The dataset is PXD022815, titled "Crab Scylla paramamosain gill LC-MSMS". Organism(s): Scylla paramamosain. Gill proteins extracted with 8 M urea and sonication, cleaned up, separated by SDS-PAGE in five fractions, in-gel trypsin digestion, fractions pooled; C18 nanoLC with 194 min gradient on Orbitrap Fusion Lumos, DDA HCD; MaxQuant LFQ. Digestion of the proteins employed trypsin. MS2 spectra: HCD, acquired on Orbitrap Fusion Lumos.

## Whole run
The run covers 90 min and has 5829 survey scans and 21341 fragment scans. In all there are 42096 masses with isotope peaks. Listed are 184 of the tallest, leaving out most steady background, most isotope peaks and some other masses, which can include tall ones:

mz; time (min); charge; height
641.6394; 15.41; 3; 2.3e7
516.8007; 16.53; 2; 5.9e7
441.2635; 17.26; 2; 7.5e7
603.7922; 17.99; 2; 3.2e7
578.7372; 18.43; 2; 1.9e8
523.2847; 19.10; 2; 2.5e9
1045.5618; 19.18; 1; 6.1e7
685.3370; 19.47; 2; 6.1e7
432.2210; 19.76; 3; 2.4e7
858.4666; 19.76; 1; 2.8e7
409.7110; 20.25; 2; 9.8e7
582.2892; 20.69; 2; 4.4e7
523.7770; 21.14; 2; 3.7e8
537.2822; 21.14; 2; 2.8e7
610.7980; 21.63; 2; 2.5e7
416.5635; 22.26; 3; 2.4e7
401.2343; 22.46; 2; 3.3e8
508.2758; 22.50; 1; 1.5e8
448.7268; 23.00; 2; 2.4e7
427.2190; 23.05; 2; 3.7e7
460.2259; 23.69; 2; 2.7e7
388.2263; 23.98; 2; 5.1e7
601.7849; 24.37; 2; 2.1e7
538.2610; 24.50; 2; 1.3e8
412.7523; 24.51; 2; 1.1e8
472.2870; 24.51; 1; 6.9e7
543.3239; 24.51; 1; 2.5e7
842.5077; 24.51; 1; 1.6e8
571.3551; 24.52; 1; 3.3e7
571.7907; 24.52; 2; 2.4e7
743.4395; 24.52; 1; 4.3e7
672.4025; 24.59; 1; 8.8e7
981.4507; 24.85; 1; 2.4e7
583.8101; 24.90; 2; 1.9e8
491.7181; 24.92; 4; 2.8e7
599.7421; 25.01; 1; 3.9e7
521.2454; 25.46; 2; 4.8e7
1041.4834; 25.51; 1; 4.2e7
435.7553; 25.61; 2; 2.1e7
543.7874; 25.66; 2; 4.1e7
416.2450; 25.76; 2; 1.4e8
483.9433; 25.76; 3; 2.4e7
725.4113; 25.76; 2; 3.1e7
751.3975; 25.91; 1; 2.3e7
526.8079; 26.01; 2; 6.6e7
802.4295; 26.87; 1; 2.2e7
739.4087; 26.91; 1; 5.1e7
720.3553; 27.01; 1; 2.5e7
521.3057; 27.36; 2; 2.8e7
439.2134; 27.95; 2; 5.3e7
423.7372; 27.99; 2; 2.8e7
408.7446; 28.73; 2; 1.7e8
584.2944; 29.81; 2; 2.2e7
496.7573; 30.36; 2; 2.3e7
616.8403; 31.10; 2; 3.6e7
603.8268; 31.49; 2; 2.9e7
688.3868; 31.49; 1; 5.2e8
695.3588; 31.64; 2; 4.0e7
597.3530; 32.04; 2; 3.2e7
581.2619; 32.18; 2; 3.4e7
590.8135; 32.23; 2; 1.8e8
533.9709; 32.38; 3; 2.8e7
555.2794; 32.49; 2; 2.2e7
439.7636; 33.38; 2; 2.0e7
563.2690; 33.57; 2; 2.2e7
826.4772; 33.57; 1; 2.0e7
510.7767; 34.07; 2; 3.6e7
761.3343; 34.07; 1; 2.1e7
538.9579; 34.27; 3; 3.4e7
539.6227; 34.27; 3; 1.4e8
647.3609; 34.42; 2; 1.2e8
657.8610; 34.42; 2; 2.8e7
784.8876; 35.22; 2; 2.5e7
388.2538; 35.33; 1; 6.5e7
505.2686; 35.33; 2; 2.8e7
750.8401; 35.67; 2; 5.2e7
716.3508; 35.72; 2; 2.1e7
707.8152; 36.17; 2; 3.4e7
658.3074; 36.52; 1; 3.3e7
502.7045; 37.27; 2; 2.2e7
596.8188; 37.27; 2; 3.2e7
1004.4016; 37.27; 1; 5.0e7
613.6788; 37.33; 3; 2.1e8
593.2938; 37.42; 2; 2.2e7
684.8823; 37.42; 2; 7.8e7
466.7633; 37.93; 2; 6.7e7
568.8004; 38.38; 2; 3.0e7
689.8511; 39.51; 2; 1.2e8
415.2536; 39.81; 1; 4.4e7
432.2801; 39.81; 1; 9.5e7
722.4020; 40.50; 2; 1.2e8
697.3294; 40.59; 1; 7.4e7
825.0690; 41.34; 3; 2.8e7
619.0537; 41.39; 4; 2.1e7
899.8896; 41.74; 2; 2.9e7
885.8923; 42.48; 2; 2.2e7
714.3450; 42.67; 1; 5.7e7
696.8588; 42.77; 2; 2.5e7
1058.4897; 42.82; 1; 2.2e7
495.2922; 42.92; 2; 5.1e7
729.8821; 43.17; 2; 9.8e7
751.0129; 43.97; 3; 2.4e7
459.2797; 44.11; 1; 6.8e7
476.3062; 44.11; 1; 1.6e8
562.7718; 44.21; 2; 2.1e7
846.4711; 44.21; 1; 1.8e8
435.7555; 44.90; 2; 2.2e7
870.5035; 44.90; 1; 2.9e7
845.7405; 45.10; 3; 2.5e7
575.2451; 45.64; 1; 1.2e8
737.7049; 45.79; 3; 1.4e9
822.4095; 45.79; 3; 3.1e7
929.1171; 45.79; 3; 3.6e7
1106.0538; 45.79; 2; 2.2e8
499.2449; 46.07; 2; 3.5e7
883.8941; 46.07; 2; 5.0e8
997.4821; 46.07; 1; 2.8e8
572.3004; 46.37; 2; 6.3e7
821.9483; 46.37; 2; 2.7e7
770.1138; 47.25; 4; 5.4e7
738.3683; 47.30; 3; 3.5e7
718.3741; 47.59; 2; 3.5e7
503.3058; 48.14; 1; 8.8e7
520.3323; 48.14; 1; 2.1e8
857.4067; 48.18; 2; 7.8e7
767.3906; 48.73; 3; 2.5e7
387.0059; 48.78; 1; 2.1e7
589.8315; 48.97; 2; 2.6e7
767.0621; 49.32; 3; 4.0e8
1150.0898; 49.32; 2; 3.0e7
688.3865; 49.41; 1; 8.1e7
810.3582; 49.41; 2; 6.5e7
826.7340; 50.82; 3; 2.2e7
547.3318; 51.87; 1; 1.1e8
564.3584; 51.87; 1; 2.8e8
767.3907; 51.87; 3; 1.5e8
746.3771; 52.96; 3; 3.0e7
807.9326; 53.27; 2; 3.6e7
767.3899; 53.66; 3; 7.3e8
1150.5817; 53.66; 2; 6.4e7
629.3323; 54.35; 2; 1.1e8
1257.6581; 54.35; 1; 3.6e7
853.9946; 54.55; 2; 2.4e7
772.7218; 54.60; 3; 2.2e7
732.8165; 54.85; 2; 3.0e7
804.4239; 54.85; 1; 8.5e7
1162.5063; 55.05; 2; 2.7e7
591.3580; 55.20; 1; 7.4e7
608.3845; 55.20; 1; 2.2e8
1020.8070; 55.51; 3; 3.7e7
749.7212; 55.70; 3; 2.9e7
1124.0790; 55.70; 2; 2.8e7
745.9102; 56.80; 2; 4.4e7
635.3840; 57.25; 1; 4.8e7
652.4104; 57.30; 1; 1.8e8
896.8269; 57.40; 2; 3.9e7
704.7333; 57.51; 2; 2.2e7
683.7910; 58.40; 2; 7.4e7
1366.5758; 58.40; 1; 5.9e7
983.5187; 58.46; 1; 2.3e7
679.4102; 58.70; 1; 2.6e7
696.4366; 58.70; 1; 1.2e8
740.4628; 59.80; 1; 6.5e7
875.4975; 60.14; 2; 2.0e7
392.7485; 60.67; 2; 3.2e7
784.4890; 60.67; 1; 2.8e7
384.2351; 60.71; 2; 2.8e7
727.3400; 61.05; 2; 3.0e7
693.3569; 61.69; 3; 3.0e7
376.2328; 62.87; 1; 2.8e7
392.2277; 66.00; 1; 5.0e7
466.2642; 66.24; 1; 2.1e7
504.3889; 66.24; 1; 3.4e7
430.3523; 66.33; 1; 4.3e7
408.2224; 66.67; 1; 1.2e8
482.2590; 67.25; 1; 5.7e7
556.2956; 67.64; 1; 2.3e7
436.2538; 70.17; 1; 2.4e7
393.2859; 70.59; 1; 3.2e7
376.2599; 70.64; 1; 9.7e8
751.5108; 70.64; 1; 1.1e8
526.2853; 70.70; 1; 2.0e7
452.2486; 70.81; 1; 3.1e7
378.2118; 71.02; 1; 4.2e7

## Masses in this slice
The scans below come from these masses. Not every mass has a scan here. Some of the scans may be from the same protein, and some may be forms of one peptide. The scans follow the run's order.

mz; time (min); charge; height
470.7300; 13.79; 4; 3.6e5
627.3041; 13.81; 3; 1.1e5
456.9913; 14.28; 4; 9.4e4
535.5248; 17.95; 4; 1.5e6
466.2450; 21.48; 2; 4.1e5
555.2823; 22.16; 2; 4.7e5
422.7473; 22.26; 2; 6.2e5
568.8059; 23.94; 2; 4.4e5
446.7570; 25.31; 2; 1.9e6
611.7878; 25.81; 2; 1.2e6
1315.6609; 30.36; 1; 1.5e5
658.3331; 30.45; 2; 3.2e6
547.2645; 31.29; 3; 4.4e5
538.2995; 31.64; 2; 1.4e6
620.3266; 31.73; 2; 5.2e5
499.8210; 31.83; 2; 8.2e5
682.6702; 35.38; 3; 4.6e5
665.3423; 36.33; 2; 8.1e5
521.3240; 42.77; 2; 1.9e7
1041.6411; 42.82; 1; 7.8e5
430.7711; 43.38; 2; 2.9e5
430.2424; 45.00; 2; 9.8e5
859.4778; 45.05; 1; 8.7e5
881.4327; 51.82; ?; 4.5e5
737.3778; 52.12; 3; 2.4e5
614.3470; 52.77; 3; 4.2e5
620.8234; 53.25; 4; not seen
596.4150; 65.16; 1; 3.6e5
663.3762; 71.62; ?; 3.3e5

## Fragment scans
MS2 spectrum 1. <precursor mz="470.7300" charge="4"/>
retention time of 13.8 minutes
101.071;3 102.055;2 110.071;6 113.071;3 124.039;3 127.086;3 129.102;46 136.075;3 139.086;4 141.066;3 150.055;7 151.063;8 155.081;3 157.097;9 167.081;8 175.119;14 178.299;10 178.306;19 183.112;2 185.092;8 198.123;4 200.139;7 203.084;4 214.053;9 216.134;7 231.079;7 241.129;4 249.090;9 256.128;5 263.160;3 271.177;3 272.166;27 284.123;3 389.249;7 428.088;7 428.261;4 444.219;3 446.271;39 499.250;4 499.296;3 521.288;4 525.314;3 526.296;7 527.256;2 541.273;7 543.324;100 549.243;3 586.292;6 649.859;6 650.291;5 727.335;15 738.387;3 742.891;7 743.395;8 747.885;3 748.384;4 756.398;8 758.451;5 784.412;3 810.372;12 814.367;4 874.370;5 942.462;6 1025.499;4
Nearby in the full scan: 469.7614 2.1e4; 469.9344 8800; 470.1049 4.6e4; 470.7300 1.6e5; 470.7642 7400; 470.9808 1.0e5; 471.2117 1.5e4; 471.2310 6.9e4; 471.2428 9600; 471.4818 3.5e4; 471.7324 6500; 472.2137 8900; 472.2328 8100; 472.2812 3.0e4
Likeliest peptide: TM(ox)M(ox)GETRPADSKPGTIR (very strong, 99%)
Protein: Nucleoside diphosphate kinase (O3P69_020034, A0AAW0TL89)
Peak assignments:
Imm-E	102.06
int PG-CO	127.09
int PG	155.08
y1	175.12
b2-CH4SO	185.09
int SK-H2O	198.12
int SK	216.13
b2-H2O	231.08
b2	249.09
int PGT	256.13
y5-H2O++	263.16
y2-NH3	271.18
y5++	272.17
int PAD	284.12
y3	389.25
y4-H2O	428.26
int GETR	444.22
y4	446.27
int PADSK	499.25
y10++	521.29
y5-H2O	525.31
y5-NH3	526.30
y5	543.32
y12++	649.86
y14++	742.89
y14++ isotope	743.40
y7	758.45

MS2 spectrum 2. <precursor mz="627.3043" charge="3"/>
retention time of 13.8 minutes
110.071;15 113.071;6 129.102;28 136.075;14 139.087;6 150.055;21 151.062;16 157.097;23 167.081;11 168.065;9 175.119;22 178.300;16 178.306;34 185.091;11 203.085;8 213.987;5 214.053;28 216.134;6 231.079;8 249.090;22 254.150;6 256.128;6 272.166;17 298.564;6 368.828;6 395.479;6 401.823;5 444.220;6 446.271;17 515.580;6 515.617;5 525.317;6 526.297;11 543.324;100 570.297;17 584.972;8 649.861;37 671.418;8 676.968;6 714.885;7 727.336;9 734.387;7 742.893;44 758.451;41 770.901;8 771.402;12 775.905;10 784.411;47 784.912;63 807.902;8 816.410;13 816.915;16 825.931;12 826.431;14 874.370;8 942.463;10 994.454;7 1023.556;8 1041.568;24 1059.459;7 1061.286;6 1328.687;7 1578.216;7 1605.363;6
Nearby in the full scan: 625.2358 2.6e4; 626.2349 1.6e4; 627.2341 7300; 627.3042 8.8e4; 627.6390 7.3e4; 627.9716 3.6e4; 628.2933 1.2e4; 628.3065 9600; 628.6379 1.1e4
The same neutral mass as scan 1, in a different charge state and at about the same time. The peaks in common include that scan's b2, y1, y4, y5, y5++, y7, y12++ and y14++.
Likeliest peptide: TM(ox)M(ox)GETRPADSKPGTIR (very strong, 99%)
Protein: Nucleoside diphosphate kinase (O3P69_020034, A0AAW0TL89)
Peak assignments:
y1	175.12
b2-CH4SO	185.09
b2-H2O	231.08
b2	249.09
int PGT	256.13
y5++	272.17
int GETR	444.22
y4	446.27
y5-H2O	525.32
y5-NH3	526.30
y5	543.32
y12++	649.86
y6	671.42
y14-NH3++	734.39
y14++	742.89
y7	758.45
y15-CH4SO++	784.41
y15-CH4SO++ isotope	784.91
y15-NH3++	807.90
y15++	816.41
y15++ isotope	816.92
y10-H2O	1023.56
y10	1041.57

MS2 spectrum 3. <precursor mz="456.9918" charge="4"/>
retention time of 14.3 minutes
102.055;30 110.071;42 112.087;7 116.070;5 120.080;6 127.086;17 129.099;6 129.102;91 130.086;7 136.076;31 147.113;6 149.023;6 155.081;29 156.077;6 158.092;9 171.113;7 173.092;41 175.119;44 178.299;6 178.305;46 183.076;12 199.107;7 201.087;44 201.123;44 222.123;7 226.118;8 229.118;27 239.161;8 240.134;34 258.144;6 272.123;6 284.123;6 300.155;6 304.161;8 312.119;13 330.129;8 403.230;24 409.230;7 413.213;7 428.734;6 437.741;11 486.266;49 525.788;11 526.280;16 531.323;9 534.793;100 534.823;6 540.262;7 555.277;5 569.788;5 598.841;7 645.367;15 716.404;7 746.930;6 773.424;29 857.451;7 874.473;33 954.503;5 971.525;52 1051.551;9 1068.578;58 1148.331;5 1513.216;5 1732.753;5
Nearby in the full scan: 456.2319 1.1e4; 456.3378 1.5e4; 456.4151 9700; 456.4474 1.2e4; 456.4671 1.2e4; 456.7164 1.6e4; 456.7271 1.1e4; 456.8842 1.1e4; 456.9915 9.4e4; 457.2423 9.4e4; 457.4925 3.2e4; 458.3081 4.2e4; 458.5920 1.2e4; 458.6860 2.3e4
Likeliest peptide: VEAEAEKPPTGANKVER (very strong, 99%)
Protein: protein-glutamine gamma-glutamyltransferase (O3P69_015979, A0AAW0T978)
Peak assignments:
Imm-E	102.06
Imm-R-NH3	112.09
y1-NH3	158.09
int PT-CO	171.11
int EA-CO	173.09
y1	175.12
int EA-H2O	183.08
int PT	199.11
int EA	201.09
a2	201.12
b2	229.12
int EK-H2O	240.13
int EK	258.14
int AEA	272.12
b3	300.16
y2	304.16
int EAE-H2O	312.12
int EAE	330.13
y3	403.23
y8-H2O++	428.73
y8++	437.74
y9++	486.27
y10-H2O++	525.79
y10-NH3++	526.28
y4	531.32
y10++	534.79
b11++	555.28
y11++	598.84
y5	645.37
y6	716.40
y7	773.42
y8-NH3	857.45
y8	874.47
y9-NH3	954.50
y9	971.53
y10-NH3	1051.55
y10	1068.58

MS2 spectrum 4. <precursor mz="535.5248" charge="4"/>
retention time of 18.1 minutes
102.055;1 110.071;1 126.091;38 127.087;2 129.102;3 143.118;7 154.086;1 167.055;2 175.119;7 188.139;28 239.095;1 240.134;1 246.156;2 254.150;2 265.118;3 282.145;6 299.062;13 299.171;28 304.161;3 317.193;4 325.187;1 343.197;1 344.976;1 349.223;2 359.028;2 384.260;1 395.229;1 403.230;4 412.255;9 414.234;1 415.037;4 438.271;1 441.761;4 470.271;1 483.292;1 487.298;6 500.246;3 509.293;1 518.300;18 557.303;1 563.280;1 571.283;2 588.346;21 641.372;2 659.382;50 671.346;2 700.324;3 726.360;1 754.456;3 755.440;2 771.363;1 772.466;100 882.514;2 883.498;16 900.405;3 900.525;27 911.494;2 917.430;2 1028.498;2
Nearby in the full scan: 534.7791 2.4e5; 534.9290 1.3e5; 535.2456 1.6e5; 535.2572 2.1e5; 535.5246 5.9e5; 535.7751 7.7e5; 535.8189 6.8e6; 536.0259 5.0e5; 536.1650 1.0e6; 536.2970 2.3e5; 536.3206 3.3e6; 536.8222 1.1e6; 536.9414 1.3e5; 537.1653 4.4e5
Likeliest peptide: DRVEAEAEKPPTGANK(carb)VER (weak, 40%)
Protein: protein-glutamine gamma-glutamyltransferase (O3P69_015979, A0AAW0T978), if the peptide is right
Peak assignments:
Imm-E	102.06
y1	175.12
y2	304.16
y3	403.23
b4	500.25
y4-NH3	557.30
b10++	563.28
b5	571.28
y5-NH3	671.35
b6	700.32
b14++	726.36
b7	771.36
b8	900.41
b9	1028.50

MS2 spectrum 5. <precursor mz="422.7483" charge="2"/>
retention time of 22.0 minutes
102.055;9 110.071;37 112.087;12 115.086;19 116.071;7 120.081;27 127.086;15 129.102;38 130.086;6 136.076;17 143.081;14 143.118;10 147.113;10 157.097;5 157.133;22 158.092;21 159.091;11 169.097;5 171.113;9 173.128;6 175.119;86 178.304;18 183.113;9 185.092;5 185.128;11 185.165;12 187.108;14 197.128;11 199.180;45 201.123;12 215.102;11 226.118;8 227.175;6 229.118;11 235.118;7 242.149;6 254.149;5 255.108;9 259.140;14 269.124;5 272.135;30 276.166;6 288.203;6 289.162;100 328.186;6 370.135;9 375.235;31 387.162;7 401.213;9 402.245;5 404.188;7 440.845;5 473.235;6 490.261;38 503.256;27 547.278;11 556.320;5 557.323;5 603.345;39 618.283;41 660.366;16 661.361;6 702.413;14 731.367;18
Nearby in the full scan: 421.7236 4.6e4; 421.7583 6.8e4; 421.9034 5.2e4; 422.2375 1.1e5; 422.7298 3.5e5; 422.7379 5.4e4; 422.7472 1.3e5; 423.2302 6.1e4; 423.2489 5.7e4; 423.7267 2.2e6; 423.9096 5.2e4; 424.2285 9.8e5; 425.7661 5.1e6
Likeliest peptide: AAVIDVTR (very strong, 99%)
Protein: Clotting protein (A0A3G1VUM8)
Peak assignments:
Imm-R-NH3	112.09
a2	115.09
b2	143.08
y1-NH3	158.09
y1	175.12
b3	242.15
y2-NH3	259.14
y2	276.17
int VID	328.19
y3	375.24
y4-NH3	473.24
y4	490.26
y5	603.35
y6	702.41

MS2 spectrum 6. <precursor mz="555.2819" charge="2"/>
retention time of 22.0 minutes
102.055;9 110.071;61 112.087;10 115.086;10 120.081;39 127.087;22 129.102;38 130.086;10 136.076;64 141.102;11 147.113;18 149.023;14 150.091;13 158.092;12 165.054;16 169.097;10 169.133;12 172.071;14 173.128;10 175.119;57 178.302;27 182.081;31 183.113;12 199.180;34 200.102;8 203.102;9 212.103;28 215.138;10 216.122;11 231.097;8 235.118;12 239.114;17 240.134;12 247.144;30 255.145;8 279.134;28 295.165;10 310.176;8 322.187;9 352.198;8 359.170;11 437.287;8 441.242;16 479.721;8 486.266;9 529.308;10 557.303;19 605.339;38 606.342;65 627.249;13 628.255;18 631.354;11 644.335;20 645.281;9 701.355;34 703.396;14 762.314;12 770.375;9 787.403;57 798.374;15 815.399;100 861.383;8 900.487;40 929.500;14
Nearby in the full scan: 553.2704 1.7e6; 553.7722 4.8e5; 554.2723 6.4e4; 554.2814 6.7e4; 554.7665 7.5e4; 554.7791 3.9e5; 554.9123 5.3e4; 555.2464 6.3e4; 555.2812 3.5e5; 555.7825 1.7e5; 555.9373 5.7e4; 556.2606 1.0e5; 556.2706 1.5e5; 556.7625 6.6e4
Likeliest peptide: RLESASGNLY (very strong, 99%)
Protein: pyruvate dehydrogenase (acetyl-transferring) (O3P69_019166, A0AAW0SV35)
Peak assignments:
Imm-E	102.06
Imm-R-NH3	112.09
Imm-Y	136.08
y1	182.08
y2	295.17
b4	486.27
a5	529.31
b5	557.30
b6	644.34
b7	701.36
a8	787.40
b8-NH3	798.37
b8	815.40

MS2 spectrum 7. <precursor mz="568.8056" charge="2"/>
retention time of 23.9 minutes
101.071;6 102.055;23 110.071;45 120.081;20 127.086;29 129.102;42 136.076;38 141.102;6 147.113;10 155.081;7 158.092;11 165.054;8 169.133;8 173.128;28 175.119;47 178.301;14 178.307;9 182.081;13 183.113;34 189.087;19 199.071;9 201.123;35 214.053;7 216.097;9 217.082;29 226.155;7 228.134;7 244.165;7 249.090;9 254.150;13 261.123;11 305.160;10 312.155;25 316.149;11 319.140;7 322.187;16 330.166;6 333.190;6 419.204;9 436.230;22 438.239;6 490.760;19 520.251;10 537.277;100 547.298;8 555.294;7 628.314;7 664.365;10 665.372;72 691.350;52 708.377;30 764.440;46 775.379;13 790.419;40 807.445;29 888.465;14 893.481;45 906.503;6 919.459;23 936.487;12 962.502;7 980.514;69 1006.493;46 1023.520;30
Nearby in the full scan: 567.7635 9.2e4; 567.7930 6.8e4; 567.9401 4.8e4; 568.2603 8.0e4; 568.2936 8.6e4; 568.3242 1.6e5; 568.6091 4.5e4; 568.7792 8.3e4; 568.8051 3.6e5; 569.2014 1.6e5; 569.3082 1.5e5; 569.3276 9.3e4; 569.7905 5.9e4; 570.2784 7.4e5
Likeliest peptide: ISEVK(carb)TNFR (strong, 85%)
Protein: Transcriptional activator protein Pur-beta (O3P69_001108, A0AAW0UQN8)
Peak assignments:
Imm-E	102.06
Imm-F	120.08
y1-NH3	158.09
a2	173.13
y1	175.12
b2-H2O	183.11
int SE-CO	189.09
int SE-H2O	199.07
b2	201.12
int TN	216.10
int SE	217.08
y2-NH3	305.16
b3-H2O	312.16
int SEV	316.15
y2	322.19
b3	330.17
y3-NH3	419.20
y3	436.23
y4-NH3	520.25
y4	537.28
y5-NH3	691.35
y5	708.38
y6-NH3	790.42
y6	807.45
y7-NH3	919.46
y7	936.49
b8	962.50
y8-NH3	1006.49
y8	1023.52

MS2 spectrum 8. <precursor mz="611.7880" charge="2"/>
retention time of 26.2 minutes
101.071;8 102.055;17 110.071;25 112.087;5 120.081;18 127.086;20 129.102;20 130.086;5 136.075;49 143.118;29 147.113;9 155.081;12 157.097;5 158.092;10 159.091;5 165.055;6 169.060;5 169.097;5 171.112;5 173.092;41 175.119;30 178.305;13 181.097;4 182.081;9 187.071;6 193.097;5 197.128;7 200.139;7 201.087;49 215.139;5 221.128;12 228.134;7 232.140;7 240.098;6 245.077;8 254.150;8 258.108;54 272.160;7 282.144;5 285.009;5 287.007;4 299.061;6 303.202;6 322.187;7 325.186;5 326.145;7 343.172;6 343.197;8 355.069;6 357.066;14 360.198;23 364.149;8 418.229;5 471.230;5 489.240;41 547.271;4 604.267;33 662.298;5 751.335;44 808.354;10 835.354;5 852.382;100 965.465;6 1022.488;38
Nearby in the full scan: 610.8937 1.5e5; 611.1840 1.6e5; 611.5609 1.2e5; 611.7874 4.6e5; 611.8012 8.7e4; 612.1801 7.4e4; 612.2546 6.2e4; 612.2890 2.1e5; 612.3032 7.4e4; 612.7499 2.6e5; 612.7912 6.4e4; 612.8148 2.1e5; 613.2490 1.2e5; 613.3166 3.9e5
Likeliest peptide: AEGITFDEQGR (very strong, 99%)
Protein: Uncharacterized protein (O3P69_013761, A0AAW0SQF7)
Peak assignments:
Imm-Q	101.07
Imm-E	102.06
Imm-R-NH3	112.09
Imm-F	120.08
int GI-CO	143.12
y1-NH3	158.09
int EG-H2O	169.06
int GI	171.11
a2	173.09
y1	175.12
int EG	187.07
int IT-H2O	197.13
b2	201.09
int IT	215.14
y2	232.14
b3-H2O	240.10
int DE	245.08
int GIT-H2O	254.15
b3	258.11
int GIT	272.16
y3-NH3	343.17
y3	360.20
int TFD	364.15
y4-H2O	471.23
y4	489.24
y5	604.27
y6	751.34
y7-NH3	835.35
y7	852.38
y8	965.47
y9	1022.49

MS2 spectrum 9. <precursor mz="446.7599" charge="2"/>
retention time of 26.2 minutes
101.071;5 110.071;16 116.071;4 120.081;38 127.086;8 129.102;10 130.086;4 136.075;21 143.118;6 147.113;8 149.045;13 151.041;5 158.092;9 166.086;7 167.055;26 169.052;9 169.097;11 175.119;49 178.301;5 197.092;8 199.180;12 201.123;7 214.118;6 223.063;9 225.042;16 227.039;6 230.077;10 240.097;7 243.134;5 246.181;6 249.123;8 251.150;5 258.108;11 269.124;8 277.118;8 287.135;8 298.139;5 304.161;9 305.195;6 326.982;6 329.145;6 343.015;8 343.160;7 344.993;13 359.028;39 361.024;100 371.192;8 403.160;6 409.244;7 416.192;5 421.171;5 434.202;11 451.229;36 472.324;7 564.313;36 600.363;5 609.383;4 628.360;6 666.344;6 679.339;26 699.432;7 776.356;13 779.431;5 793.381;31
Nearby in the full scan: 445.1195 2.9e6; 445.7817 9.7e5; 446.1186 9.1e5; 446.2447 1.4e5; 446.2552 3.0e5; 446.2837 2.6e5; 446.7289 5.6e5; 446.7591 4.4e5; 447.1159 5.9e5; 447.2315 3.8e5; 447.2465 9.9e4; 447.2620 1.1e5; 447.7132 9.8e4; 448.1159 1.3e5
Likeliest peptide: ILEQYVK (strong, 90%)
Protein: protein-glutamine gamma-glutamyltransferase (O3P69_015979, A0AAW0T978)
Peak assignments:
Imm-Q	101.07
y1-H2O	129.10
y1-NH3	130.09
Imm-Y	136.08
y1	147.11
a2	199.18
y2	246.18
y3	409.24
y5	666.34
y6	779.43

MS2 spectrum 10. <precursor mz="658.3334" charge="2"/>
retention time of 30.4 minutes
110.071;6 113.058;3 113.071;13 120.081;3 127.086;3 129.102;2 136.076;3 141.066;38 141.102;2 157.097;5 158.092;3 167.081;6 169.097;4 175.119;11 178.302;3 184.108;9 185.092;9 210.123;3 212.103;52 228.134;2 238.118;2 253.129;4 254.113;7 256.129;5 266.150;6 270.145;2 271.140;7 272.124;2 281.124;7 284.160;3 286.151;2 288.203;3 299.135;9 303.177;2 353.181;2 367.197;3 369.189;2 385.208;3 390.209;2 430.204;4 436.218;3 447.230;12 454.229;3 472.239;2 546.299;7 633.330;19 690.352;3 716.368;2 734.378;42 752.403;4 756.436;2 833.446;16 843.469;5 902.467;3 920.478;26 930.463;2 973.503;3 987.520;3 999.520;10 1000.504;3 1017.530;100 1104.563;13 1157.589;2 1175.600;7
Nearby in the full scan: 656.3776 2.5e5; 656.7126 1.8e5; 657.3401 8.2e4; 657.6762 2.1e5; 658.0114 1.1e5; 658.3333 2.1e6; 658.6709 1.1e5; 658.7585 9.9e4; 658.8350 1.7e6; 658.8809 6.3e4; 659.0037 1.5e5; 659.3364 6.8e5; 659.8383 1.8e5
Likeliest peptide: (carb)-PASPSVTSVGSGAR (strong, 85%)
Protein: Protein transport protein Sec61 subunit beta (O3P69_006159, A0AAW0U6A1)
Peak assignments:
a1	113.07
int VG-CO	129.10
b1	141.07
int VG	157.10
y1-NH3	158.09
int SP-H2O	167.08
y1	175.12
a2	184.11
int SP	185.09
b2	212.10
int ASP-H2O	238.12
int SPS-H2O	254.11
int ASP	256.13
int PSV-H2O	266.15
a3	271.14
int SPS	272.12
b3-H2O	281.12
int PSV	284.16
y3-NH3	286.15
b3	299.14
y3	303.18
int PSVT	385.21
y4	390.21
y5-NH3	430.20
y5	447.23
int PSVTS	472.24
y6	546.30
y7	633.33
y8-H2O	716.37
y8	734.38
y9	833.45
y10-H2O	902.47
y10	920.48
y11-H2O	999.52
y11-NH3	1000.50
y11	1017.53
y12	1104.56
y13-H2O	1157.59
y13	1175.60

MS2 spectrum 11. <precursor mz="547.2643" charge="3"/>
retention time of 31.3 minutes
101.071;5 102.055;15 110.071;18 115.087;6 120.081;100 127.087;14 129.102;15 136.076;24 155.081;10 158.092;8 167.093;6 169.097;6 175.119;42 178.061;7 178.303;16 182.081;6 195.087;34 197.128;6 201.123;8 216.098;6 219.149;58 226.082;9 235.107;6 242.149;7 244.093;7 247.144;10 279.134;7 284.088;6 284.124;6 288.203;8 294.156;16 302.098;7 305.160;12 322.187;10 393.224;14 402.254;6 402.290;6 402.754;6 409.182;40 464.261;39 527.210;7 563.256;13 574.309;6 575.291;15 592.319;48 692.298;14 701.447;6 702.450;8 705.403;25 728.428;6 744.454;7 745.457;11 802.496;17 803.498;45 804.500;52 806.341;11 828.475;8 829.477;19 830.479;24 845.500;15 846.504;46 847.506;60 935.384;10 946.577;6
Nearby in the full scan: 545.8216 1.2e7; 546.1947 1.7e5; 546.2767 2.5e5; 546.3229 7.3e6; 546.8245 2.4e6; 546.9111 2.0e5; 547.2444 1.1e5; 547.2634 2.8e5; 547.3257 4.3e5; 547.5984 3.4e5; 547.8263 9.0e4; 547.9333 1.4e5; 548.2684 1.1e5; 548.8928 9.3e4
Likeliest peptide: GHVDPGENELQAAFR (very strong, 99%)
Protein: Bis(5'-nucleosyl)-tetraphosphatase [asymmetrical] (O3P69_008194, A0AAW0T0D0)
Peak assignments:
Imm-Q	101.07
Imm-E	102.06
Imm-H	110.07
Imm-F	120.08
int PG-CO	127.09
int PG	155.08
y1-NH3	158.09
a2	167.09
y1	175.12
b2	195.09
int EN-CO	216.10
int EN-H2O	226.08
int LQ	242.15
int EN	244.09
int PGE	284.12
b3	294.16
y2-NH3	305.16
y2	322.19
y3	393.22
b4	409.18
y4	464.26
int PGENE	527.21
b6	563.26
y5-NH3	575.29
y5	592.32
b7	692.30
y6	705.40
b8	806.34
b9	935.38

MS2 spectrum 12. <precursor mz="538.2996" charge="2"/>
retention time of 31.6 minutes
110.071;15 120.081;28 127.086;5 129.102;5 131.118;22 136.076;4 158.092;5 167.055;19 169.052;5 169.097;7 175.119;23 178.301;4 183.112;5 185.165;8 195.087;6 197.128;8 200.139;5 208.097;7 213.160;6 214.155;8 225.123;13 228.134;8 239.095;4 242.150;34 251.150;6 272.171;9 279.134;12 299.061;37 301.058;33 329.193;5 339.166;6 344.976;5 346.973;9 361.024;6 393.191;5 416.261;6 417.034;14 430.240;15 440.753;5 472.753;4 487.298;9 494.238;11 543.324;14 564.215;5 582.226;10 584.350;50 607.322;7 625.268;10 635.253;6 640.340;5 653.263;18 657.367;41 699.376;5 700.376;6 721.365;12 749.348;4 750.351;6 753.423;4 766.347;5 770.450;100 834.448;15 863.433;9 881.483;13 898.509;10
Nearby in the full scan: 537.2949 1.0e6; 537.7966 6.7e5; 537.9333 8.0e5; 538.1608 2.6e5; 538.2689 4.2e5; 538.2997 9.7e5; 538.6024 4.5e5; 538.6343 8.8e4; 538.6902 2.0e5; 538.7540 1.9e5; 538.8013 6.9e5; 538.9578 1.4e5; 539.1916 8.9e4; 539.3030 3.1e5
Likeliest peptide: IQLNLTAM(ox)R (very strong, 98%)
Protein: Very long-chain specific acyl-CoA dehydrogenase, mitochondrial (O3P69_018700, A0AAW0SS93)
Peak assignments:
y1-NH3	158.09
y1	175.12
a2	214.16
b2-NH3	225.12
b2	242.15
y3-CH4SO	329.19
y3	393.19
y4-CH4SO	430.24
y8-H2O++	472.75
y4	494.24
y5-CH4SO	543.32
y5	607.32
y6-CH4SO	657.37
y6	721.37
y7-CH4SO	770.45
y7	834.45
y8-CH4SO	898.51

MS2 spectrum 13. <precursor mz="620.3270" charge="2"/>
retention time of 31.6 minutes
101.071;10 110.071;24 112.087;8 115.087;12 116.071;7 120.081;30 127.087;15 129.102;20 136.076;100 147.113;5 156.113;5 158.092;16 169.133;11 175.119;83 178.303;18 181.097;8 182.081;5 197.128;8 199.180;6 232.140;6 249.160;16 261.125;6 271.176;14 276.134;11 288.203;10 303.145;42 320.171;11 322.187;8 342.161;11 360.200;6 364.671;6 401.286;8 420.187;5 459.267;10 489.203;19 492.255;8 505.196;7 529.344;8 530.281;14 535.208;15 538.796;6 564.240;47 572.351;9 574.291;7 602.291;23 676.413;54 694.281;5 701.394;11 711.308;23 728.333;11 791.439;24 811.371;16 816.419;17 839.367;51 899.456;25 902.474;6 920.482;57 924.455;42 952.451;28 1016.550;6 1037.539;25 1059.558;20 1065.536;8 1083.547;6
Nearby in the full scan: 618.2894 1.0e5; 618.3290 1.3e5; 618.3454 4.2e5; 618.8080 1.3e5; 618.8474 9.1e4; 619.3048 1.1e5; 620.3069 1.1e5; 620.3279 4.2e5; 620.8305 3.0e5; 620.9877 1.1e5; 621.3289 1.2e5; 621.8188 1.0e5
Likeliest peptide: YREDFQLLR (very strong, 99%)
Protein: Uncharacterized protein (O3P69_015761, A0AAW0T7B0)
Peak assignments:
Imm-Q	101.07
Imm-R-NH3	112.09
Imm-F	120.08
Imm-Y	136.08
y1-NH3	158.09
y1	175.12
y2-NH3	271.18
int FQ	276.13
y2	288.20
b2-NH3	303.15
b2	320.17
y3	401.29
b6++	420.19
y4	529.34
y8-NH3++	530.28
y8++	538.80
b4	564.24
y5	676.41
b5-NH3	694.28
b5	711.31
y6	791.44
a6	811.37
b6	839.37
y7-H2O	902.47
y7	920.48
a7	924.46
b7	952.45
a8	1037.54
y8-NH3	1059.56
b8	1065.54

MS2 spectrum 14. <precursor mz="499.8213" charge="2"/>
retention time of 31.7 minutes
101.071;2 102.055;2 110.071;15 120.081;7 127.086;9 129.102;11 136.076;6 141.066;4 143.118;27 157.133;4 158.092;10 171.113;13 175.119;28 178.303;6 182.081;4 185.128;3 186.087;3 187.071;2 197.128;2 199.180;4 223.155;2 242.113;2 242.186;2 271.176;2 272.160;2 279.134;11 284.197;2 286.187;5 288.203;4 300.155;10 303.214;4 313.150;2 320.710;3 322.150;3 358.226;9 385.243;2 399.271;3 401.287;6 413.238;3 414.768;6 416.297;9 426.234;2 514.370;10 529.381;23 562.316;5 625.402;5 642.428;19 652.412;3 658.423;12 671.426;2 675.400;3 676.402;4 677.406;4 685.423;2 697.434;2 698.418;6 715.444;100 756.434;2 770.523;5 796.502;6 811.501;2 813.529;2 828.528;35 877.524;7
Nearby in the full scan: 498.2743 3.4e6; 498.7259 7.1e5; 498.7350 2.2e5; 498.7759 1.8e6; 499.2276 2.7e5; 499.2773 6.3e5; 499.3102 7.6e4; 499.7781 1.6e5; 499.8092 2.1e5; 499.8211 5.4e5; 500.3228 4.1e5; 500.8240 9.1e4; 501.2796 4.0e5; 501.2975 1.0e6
Likeliest peptide: GLIGEIIKR (very strong, 99%)
Protein: Nucleoside diphosphate kinase (O3P69_020034, A0AAW0TL89)
Peak assignments:
Imm-E	102.06
a2	143.12
y1-NH3	158.09
b2	171.11
y1	175.12
int GE	187.07
int IK	242.19
b3	284.20
y2-NH3	286.19
int IGE	300.16
y2	303.21
y5-H2O++	320.71
y6++	358.23
y3-NH3	399.27
int LIGE	413.24
y7++	414.77
y3	416.30
y4	529.38
y5	658.42
y6-H2O	697.43
y6-NH3	698.42
y6	715.44
y7-NH3	811.50
y7	828.53

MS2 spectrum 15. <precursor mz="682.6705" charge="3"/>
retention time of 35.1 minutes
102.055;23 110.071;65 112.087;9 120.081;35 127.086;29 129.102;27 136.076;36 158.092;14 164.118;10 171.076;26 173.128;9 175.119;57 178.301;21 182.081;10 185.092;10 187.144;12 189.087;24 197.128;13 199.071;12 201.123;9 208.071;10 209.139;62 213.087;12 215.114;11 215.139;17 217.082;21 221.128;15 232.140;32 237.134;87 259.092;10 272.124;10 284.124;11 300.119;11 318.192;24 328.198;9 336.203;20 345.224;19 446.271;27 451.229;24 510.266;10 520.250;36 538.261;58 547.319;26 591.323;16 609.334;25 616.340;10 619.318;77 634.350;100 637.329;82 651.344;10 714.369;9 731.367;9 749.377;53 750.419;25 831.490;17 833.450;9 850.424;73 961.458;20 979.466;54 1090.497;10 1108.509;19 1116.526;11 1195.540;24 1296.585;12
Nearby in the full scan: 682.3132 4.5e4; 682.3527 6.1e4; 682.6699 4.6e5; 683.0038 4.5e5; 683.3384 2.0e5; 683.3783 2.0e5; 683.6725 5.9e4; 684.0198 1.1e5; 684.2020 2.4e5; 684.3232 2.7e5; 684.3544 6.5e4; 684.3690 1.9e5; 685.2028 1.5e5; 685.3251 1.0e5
Likeliest peptide: HVVDSVLTSEETDSTTLGR (very strong, 99%)
Protein: Clotting protein (A0A3G1VUM8)
Peak assignments:
Imm-E	102.06
Imm-H	110.07
Imm-R-NH3	112.09
y1-NH3	158.09
int TS-H2O	171.08
y1	175.12
int LT-CO	187.14
int TS	189.09
int LT-H2O	197.13
int SE-H2O	199.07
a2	209.14
y2-NH3	215.11
int LT	215.14
int SE	217.08
y2	232.14
b2	237.13
int EE	259.09
b3-H2O	318.19
y3-NH3	328.20
b3	336.20
y3	345.22
y4	446.27
b4	451.23
a5	510.27
b5-H2O	520.25
b5	538.26
y5	547.32
a6	609.33
y6-H2O	616.34
b6-H2O	619.32
y6	634.35
b6	637.33
y7-H2O	731.37
y7	749.38
b7	750.42
b8-H2O	833.45
y8	850.42
y9-H2O	961.46
y9	979.47
y10-H2O	1090.50
y10	1108.51
y11	1195.54
y12	1296.59

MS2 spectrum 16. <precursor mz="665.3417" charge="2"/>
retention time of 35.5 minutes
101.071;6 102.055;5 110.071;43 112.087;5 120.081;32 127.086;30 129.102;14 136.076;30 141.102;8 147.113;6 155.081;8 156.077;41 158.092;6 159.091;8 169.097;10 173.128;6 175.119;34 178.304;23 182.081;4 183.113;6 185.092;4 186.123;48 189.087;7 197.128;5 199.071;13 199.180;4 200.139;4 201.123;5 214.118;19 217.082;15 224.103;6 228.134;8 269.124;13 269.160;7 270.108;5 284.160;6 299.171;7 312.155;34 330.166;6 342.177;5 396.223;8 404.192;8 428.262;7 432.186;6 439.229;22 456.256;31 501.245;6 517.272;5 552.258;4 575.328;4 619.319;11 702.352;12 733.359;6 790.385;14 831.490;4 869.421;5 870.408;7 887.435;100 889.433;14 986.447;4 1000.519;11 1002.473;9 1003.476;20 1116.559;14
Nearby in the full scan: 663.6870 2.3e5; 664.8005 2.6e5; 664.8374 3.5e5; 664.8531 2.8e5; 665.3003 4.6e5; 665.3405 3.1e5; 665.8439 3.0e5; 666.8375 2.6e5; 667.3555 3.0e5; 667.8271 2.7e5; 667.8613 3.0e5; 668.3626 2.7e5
Likeliest peptide: DTILPGNYPPSR (very strong, 99%)
Protein: Uncharacterized protein (O3P69_017485, A0AAW0TXS1)
Peak assignments:
Imm-R-NH3	112.09
int PG-CO	127.09
Imm-Y	136.08
int PG	155.08
y1-NH3	158.09
y1	175.12
int PS	185.09
a2	189.09
b2-H2O	199.07
b2	217.08
int PGN	269.12
b3-H2O	312.16
b3	330.17
y3-NH3	342.18
int PGNY	432.19
y4-NH3	439.23
y4	456.26
y5	619.32
y6	733.36
y7	790.39
y8-H2O	869.42
y8-NH3	870.41
y8	887.44
y9	1000.52

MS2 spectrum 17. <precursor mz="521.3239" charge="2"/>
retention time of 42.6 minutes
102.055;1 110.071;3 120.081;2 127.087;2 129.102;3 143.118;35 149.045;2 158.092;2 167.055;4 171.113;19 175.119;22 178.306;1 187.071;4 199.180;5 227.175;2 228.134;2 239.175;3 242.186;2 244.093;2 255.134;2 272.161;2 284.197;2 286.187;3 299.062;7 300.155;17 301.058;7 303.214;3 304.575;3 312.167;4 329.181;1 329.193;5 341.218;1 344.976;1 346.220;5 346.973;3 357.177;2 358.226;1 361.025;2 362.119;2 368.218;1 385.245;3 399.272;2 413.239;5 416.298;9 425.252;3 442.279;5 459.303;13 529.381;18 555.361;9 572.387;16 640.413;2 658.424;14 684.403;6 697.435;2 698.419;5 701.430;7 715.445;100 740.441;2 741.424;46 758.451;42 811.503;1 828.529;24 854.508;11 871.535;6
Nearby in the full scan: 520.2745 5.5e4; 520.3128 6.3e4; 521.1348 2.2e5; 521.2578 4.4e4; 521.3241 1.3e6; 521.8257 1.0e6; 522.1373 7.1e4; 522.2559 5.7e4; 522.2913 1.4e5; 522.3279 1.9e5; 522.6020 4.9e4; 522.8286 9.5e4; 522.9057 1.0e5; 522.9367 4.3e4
Relative to scan 14, the neutral mass is about 43.01 Da heavier. Shared peaks include scan 14's b2, b3 and y1. Moved by the same mass: that scan's y2 to 346.22, y3 to 459.30, y4 to 572.39, y5 to 701.43, y6 to 758.45.
Likeliest peptide: GLIGEIIK(carb)R (strong, 90%)
Protein: Nucleoside diphosphate kinase (O3P69_020034, A0AAW0TL89)
Peak assignments:
Imm-E	102.06
a2	143.12
y1-NH3	158.09
b2	171.11
y1	175.12
int GE	187.07
int LI-CO	199.18
int LI	227.18
b3	284.20
int IGE	300.16
y2-NH3	329.19
b4	341.22
y2	346.22
int LIGE	413.24
y3-NH3	442.28
y3	459.30
y4-NH3	555.36
y4	572.39
y5-NH3	684.40
y5	701.43
y6-H2O	740.44
y6-NH3	741.42
y6	758.45
y7-NH3	854.51
y7	871.54

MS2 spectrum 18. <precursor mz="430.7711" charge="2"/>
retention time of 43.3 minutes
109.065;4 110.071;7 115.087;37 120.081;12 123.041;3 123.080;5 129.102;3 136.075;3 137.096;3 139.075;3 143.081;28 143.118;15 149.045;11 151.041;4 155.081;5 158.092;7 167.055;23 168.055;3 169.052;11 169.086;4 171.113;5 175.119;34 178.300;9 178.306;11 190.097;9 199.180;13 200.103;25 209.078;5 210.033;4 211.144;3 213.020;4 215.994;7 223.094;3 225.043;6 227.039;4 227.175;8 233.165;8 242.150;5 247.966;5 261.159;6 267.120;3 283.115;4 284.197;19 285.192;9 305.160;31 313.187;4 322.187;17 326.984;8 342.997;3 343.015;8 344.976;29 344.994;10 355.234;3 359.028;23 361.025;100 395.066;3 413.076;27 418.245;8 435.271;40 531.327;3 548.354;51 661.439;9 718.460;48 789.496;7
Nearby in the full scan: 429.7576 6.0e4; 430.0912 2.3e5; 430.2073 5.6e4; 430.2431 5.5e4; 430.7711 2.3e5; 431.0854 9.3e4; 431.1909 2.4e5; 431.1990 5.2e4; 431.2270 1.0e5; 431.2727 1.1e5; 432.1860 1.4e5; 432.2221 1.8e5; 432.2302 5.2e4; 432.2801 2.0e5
Likeliest peptide: AAGLIIFR (very strong, 99%)
Protein: Bis(5'-nucleosyl)-tetraphosphatase [asymmetrical] (O3P69_008194, A0AAW0T0D0)
Peak assignments:
a2	115.09
Imm-F	120.08
b2	143.08
int GL-CO	143.12
y1-NH3	158.09
int GL	171.11
y1	175.12
int LI-CO	199.18
b3	200.10
int LI	227.18
int IF-CO	233.17
int AGL	242.15
int IF	261.16
int GLI	284.20
a4	285.19
y2-NH3	305.16
b4	313.19
y2	322.19
int AGLI	355.23
y3-NH3	418.25
y3	435.27
y4-NH3	531.33
y4	548.35
y5	661.44
y6	718.46
y7	789.50

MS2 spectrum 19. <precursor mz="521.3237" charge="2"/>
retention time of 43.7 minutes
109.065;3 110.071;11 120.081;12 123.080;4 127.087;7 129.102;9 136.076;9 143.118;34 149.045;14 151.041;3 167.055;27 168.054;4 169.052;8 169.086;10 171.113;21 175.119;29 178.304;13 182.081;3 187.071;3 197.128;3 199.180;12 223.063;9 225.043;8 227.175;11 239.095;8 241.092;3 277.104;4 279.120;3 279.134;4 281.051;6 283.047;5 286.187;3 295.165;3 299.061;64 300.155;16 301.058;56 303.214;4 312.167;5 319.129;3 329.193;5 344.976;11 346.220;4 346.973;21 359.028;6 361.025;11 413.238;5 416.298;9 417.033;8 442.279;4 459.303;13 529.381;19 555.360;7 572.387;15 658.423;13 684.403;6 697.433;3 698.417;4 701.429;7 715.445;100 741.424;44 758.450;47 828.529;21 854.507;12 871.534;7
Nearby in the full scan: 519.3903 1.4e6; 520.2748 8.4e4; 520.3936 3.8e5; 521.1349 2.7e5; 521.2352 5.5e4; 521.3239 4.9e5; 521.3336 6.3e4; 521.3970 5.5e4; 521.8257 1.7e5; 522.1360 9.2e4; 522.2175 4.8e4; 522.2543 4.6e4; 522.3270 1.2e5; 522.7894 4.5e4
The same precursor as scan 17. Shared peaks include that scan's b2, y1, y2, y3, y4, y5, y6 and y7.
Likeliest peptide: GLIGEIIK(carb)R (strong, 90%)
Protein: Nucleoside diphosphate kinase (O3P69_020034, A0AAW0TL89)
Peak assignments:
a2	143.12
b2	171.11
y1	175.12
int IGE	300.16
y2-NH3	329.19
y2	346.22
int LIGE	413.24
y3-NH3	442.28
y3	459.30
y4-NH3	555.36
y4	572.39
y5-NH3	684.40
y5	701.43
y6-NH3	741.42
y6	758.45
y7-NH3	854.51
y7	871.53

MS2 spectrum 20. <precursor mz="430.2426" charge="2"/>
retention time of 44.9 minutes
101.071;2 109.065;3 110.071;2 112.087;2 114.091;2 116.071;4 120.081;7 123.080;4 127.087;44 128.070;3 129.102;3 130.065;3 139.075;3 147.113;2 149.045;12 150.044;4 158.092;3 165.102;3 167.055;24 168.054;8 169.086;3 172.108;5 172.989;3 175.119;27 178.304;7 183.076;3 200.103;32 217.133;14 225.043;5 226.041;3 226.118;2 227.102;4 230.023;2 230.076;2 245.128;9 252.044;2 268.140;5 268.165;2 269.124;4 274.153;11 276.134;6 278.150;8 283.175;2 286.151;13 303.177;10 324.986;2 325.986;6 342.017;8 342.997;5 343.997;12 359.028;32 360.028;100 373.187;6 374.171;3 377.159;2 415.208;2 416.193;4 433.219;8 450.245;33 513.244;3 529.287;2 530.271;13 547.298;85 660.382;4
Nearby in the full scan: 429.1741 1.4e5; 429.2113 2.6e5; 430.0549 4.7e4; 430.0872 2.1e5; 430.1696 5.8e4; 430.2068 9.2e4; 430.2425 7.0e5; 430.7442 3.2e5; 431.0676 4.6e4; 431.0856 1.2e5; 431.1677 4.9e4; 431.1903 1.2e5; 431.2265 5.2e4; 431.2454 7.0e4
Likeliest peptide: AQIPFAGR (strong, 85%)
Protein: CS domain-containing protein (O3P69_017056, A0AAW0TTM1)
Peak assignments:
Imm-Q	101.07
Imm-R-NH3	112.09
Imm-F	120.08
y1-NH3	158.09
a2	172.11
y1	175.12
b2-NH3	183.08
b2	200.10
y5++	274.15
int FAG	276.13
y3-NH3	286.15
y3	303.18
int PFAG	373.19
y4-NH3	433.22
y4	450.25
y5-NH3	530.27
y5	547.30
y6	660.38

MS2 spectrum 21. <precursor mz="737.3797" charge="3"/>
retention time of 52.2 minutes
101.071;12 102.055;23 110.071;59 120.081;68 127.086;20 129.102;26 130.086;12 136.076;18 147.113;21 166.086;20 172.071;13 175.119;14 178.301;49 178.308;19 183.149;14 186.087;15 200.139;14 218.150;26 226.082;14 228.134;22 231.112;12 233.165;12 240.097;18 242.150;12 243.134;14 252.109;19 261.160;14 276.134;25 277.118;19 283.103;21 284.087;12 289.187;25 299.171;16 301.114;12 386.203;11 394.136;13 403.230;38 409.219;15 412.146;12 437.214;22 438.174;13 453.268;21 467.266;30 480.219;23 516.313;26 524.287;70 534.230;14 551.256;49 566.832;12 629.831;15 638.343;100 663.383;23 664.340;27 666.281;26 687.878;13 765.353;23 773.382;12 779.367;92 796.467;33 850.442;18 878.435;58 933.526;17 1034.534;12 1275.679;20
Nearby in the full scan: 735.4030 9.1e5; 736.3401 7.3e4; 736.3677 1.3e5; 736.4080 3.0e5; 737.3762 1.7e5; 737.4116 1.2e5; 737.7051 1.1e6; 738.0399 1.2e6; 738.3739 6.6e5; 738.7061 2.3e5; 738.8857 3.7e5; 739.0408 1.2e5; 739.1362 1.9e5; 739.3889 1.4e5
Likeliest peptide: IQVRLGEHNIDVLEGNEQF (strong, 90%)
Protein: Trypsin (P00761, Sus scrofa), a common contaminant
Peak assignments:
Imm-Q	101.07
Imm-E	102.06
Imm-H	110.07
Imm-F	120.08
y1	166.09
b2	242.15
y2-H2O	276.13
y2-NH3	277.12
int EGN-H2O	283.10
int EGN	301.11
int LGEH	437.21
int GEHN	438.17
b8++	467.27
int HNID	480.22
b9++	524.29
b11-NH3++	629.83
b11++	638.34
b12++	687.88
b7	796.47
b8	933.53
b11	1275.68

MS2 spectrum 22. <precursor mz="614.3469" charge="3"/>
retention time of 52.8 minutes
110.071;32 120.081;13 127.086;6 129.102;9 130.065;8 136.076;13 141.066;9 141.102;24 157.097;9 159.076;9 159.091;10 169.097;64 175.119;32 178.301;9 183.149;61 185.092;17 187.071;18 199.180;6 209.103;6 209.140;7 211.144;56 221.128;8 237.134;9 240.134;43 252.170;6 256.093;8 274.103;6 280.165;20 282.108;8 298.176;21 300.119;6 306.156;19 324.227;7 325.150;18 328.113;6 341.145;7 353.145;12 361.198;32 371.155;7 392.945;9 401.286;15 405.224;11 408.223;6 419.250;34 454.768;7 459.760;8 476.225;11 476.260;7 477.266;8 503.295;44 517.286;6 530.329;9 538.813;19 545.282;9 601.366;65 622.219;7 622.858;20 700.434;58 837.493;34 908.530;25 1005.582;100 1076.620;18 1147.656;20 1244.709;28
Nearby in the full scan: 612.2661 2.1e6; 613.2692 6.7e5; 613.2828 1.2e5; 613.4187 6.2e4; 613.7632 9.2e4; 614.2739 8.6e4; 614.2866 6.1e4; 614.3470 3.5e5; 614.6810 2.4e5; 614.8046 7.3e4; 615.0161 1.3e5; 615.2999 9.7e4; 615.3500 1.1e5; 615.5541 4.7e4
Likeliest peptide: ADSPIIPAAPAHVAELLR (very strong, 99%)
Protein: Uncharacterized protein (O3P69_013761, A0AAW0SQF7)
Peak assignments:
Imm-H	110.07
int PA-CO	141.10
int SP-CO	157.10
a2	159.08
int PA	169.10
y1	175.12
int PI-CO	183.15
int SP	185.09
b2	187.07
int AH	209.10
int HV-CO	209.14
int PI	211.14
int HV	237.13
int PAA	240.13
b3-H2O	256.09
b3	274.10
int SPI-H2O	280.17
int DSP-H2O	282.11
int SPI	298.18
int DSP	300.12
int PAH	306.16
int PII	324.23
b4-H2O	353.15
b4	371.16
y3	401.29
int PAHV	405.22
int PAAPA	408.22
y7++	419.25
y8++	454.77
int PAHVA	476.26
y9++	503.30
y4	530.33
y10++	538.81
int PAAPAH	545.28
y5	601.37
y12++	622.86
y6	700.43
y7	837.49
y8	908.53
y9	1005.58
y10	1076.62
y11	1147.66
y12	1244.71

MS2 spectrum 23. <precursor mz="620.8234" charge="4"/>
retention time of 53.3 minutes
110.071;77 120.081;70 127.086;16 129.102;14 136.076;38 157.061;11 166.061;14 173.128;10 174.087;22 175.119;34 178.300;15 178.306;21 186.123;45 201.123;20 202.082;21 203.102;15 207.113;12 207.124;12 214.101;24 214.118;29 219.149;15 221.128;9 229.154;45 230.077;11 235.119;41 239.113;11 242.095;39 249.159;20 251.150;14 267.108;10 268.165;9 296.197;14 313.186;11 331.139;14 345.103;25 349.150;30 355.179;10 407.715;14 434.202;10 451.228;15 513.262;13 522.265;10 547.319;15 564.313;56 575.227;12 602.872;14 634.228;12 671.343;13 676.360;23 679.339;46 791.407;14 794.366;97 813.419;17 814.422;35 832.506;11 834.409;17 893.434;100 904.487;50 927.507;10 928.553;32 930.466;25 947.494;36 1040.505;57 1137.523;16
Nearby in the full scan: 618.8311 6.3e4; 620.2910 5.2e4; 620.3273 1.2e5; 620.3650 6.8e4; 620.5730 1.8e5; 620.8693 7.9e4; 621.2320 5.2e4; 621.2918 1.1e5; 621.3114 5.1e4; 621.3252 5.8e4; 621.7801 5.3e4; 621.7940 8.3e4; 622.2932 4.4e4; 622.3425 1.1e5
Likeliest peptide: no peptide assigned

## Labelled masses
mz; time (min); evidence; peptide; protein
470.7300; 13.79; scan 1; TM(ox)M(ox)GETRPADSKPGTIR; Nucleoside diphosphate kinase (A0AAW0TL89)
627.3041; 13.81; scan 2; TM(ox)M(ox)GETRPADSKPGTIR; Nucleoside diphosphate kinase (A0AAW0TL89)
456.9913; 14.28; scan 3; VEAEAEKPPTGANKVER; protein-glutamine gamma-glutamyltransferase (A0AAW0T978)
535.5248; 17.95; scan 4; DRVEAEAEKPPTGANK(carb)VER (only a guess); protein-glutamine gamma-glutamyltransferase (A0AAW0T978), if the peptide is right
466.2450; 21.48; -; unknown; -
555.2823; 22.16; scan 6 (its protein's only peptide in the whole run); RLESASGNLY; pyruvate dehydrogenase (acetyl-transferring) (A0AAW0SV35) (rests on one peptide)
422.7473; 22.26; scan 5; AAVIDVTR; Clotting protein (A0A3G1VUM8)
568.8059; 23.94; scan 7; ISEVK(carb)TNFR; Transcriptional activator protein Pur-beta (A0AAW0UQN8)
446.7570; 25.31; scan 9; ILEQYVK; protein-glutamine gamma-glutamyltransferase (A0AAW0T978)
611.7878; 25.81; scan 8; AEGITFDEQGR; Uncharacterized protein (A0AAW0SQF7)
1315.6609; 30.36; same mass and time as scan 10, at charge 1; (carb)-PASPSVTSVGSGAR; Protein transport protein Sec61 subunit beta (A0AAW0U6A1)
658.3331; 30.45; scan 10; (carb)-PASPSVTSVGSGAR; Protein transport protein Sec61 subunit beta (A0AAW0U6A1)
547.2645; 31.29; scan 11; GHVDPGENELQAAFR; Bis(5'-nucleosyl)-tetraphosphatase [asymmetrical] (A0AAW0T0D0)
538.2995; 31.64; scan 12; IQLNLTAM(ox)R; Very long-chain specific acyl-CoA dehydrogenase, mitochondrial (A0AAW0SS93)
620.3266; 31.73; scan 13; YREDFQLLR; Uncharacterized protein (A0AAW0T7B0)
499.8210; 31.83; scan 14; GLIGEIIKR; Nucleoside diphosphate kinase (A0AAW0TL89)
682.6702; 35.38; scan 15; HVVDSVLTSEETDSTTLGR; Clotting protein (A0A3G1VUM8)
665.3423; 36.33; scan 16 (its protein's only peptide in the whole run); DTILPGNYPPSR; Uncharacterized protein (A0AAW0TXS1) (rests on one peptide)
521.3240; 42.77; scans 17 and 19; GLIGEIIK(carb)R; Nucleoside diphosphate kinase (A0AAW0TL89)
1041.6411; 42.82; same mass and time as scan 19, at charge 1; GLIGEIIK(carb)R; Nucleoside diphosphate kinase (A0AAW0TL89)
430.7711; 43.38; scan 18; AAGLIIFR; Bis(5'-nucleosyl)-tetraphosphatase [asymmetrical] (A0AAW0T0D0)
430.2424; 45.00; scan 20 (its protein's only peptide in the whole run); AQIPFAGR; CS domain-containing protein (A0AAW0TTM1) (rests on one peptide)
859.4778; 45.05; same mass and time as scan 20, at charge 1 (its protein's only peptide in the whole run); AQIPFAGR; CS domain-containing protein (A0AAW0TTM1) (rests on one peptide)
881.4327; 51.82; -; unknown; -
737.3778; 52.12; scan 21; IQVRLGEHNIDVLEGNEQF; Trypsin (P00761) of Sus scrofa, a contaminant
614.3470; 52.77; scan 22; ADSPIIPAAPAHVAELLR; Uncharacterized protein (A0AAW0SQF7)
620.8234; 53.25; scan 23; unknown; -
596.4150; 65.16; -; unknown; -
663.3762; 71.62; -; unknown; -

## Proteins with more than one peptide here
- Scans 1, 2, 14, 17 and 19: 2 peptides of Nucleoside diphosphate kinase (O3P69_020034, A0AAW0TL89). These scans cover residues 39-47 and 109-125 of its 415 residues.
- Scans 3 and 9: 2 peptides of protein-glutamine gamma-glutamyltransferase (O3P69_015979, A0AAW0T978). These scans cover residues 31-47 and 305-311 of its 751 residues. Scan 4 may belong here too.
- Scans 5 and 15: 2 peptides of Clotting protein (A0A3G1VUM8). These scans cover residues 957-975 and 1429-1436 of its 1537 residues.
- Scans 8 and 22: 2 peptides of Uncharacterized protein (O3P69_013761, A0AAW0SQF7). These scans cover residues 170-187 and 194-204 of its 206 residues.
- Scans 11 and 18: 2 peptides of Bis(5'-nucleosyl)-tetraphosphatase [asymmetrical] (O3P69_008194, A0AAW0T0D0). These scans cover residues 12-19 and 44-58 of its 148 residues.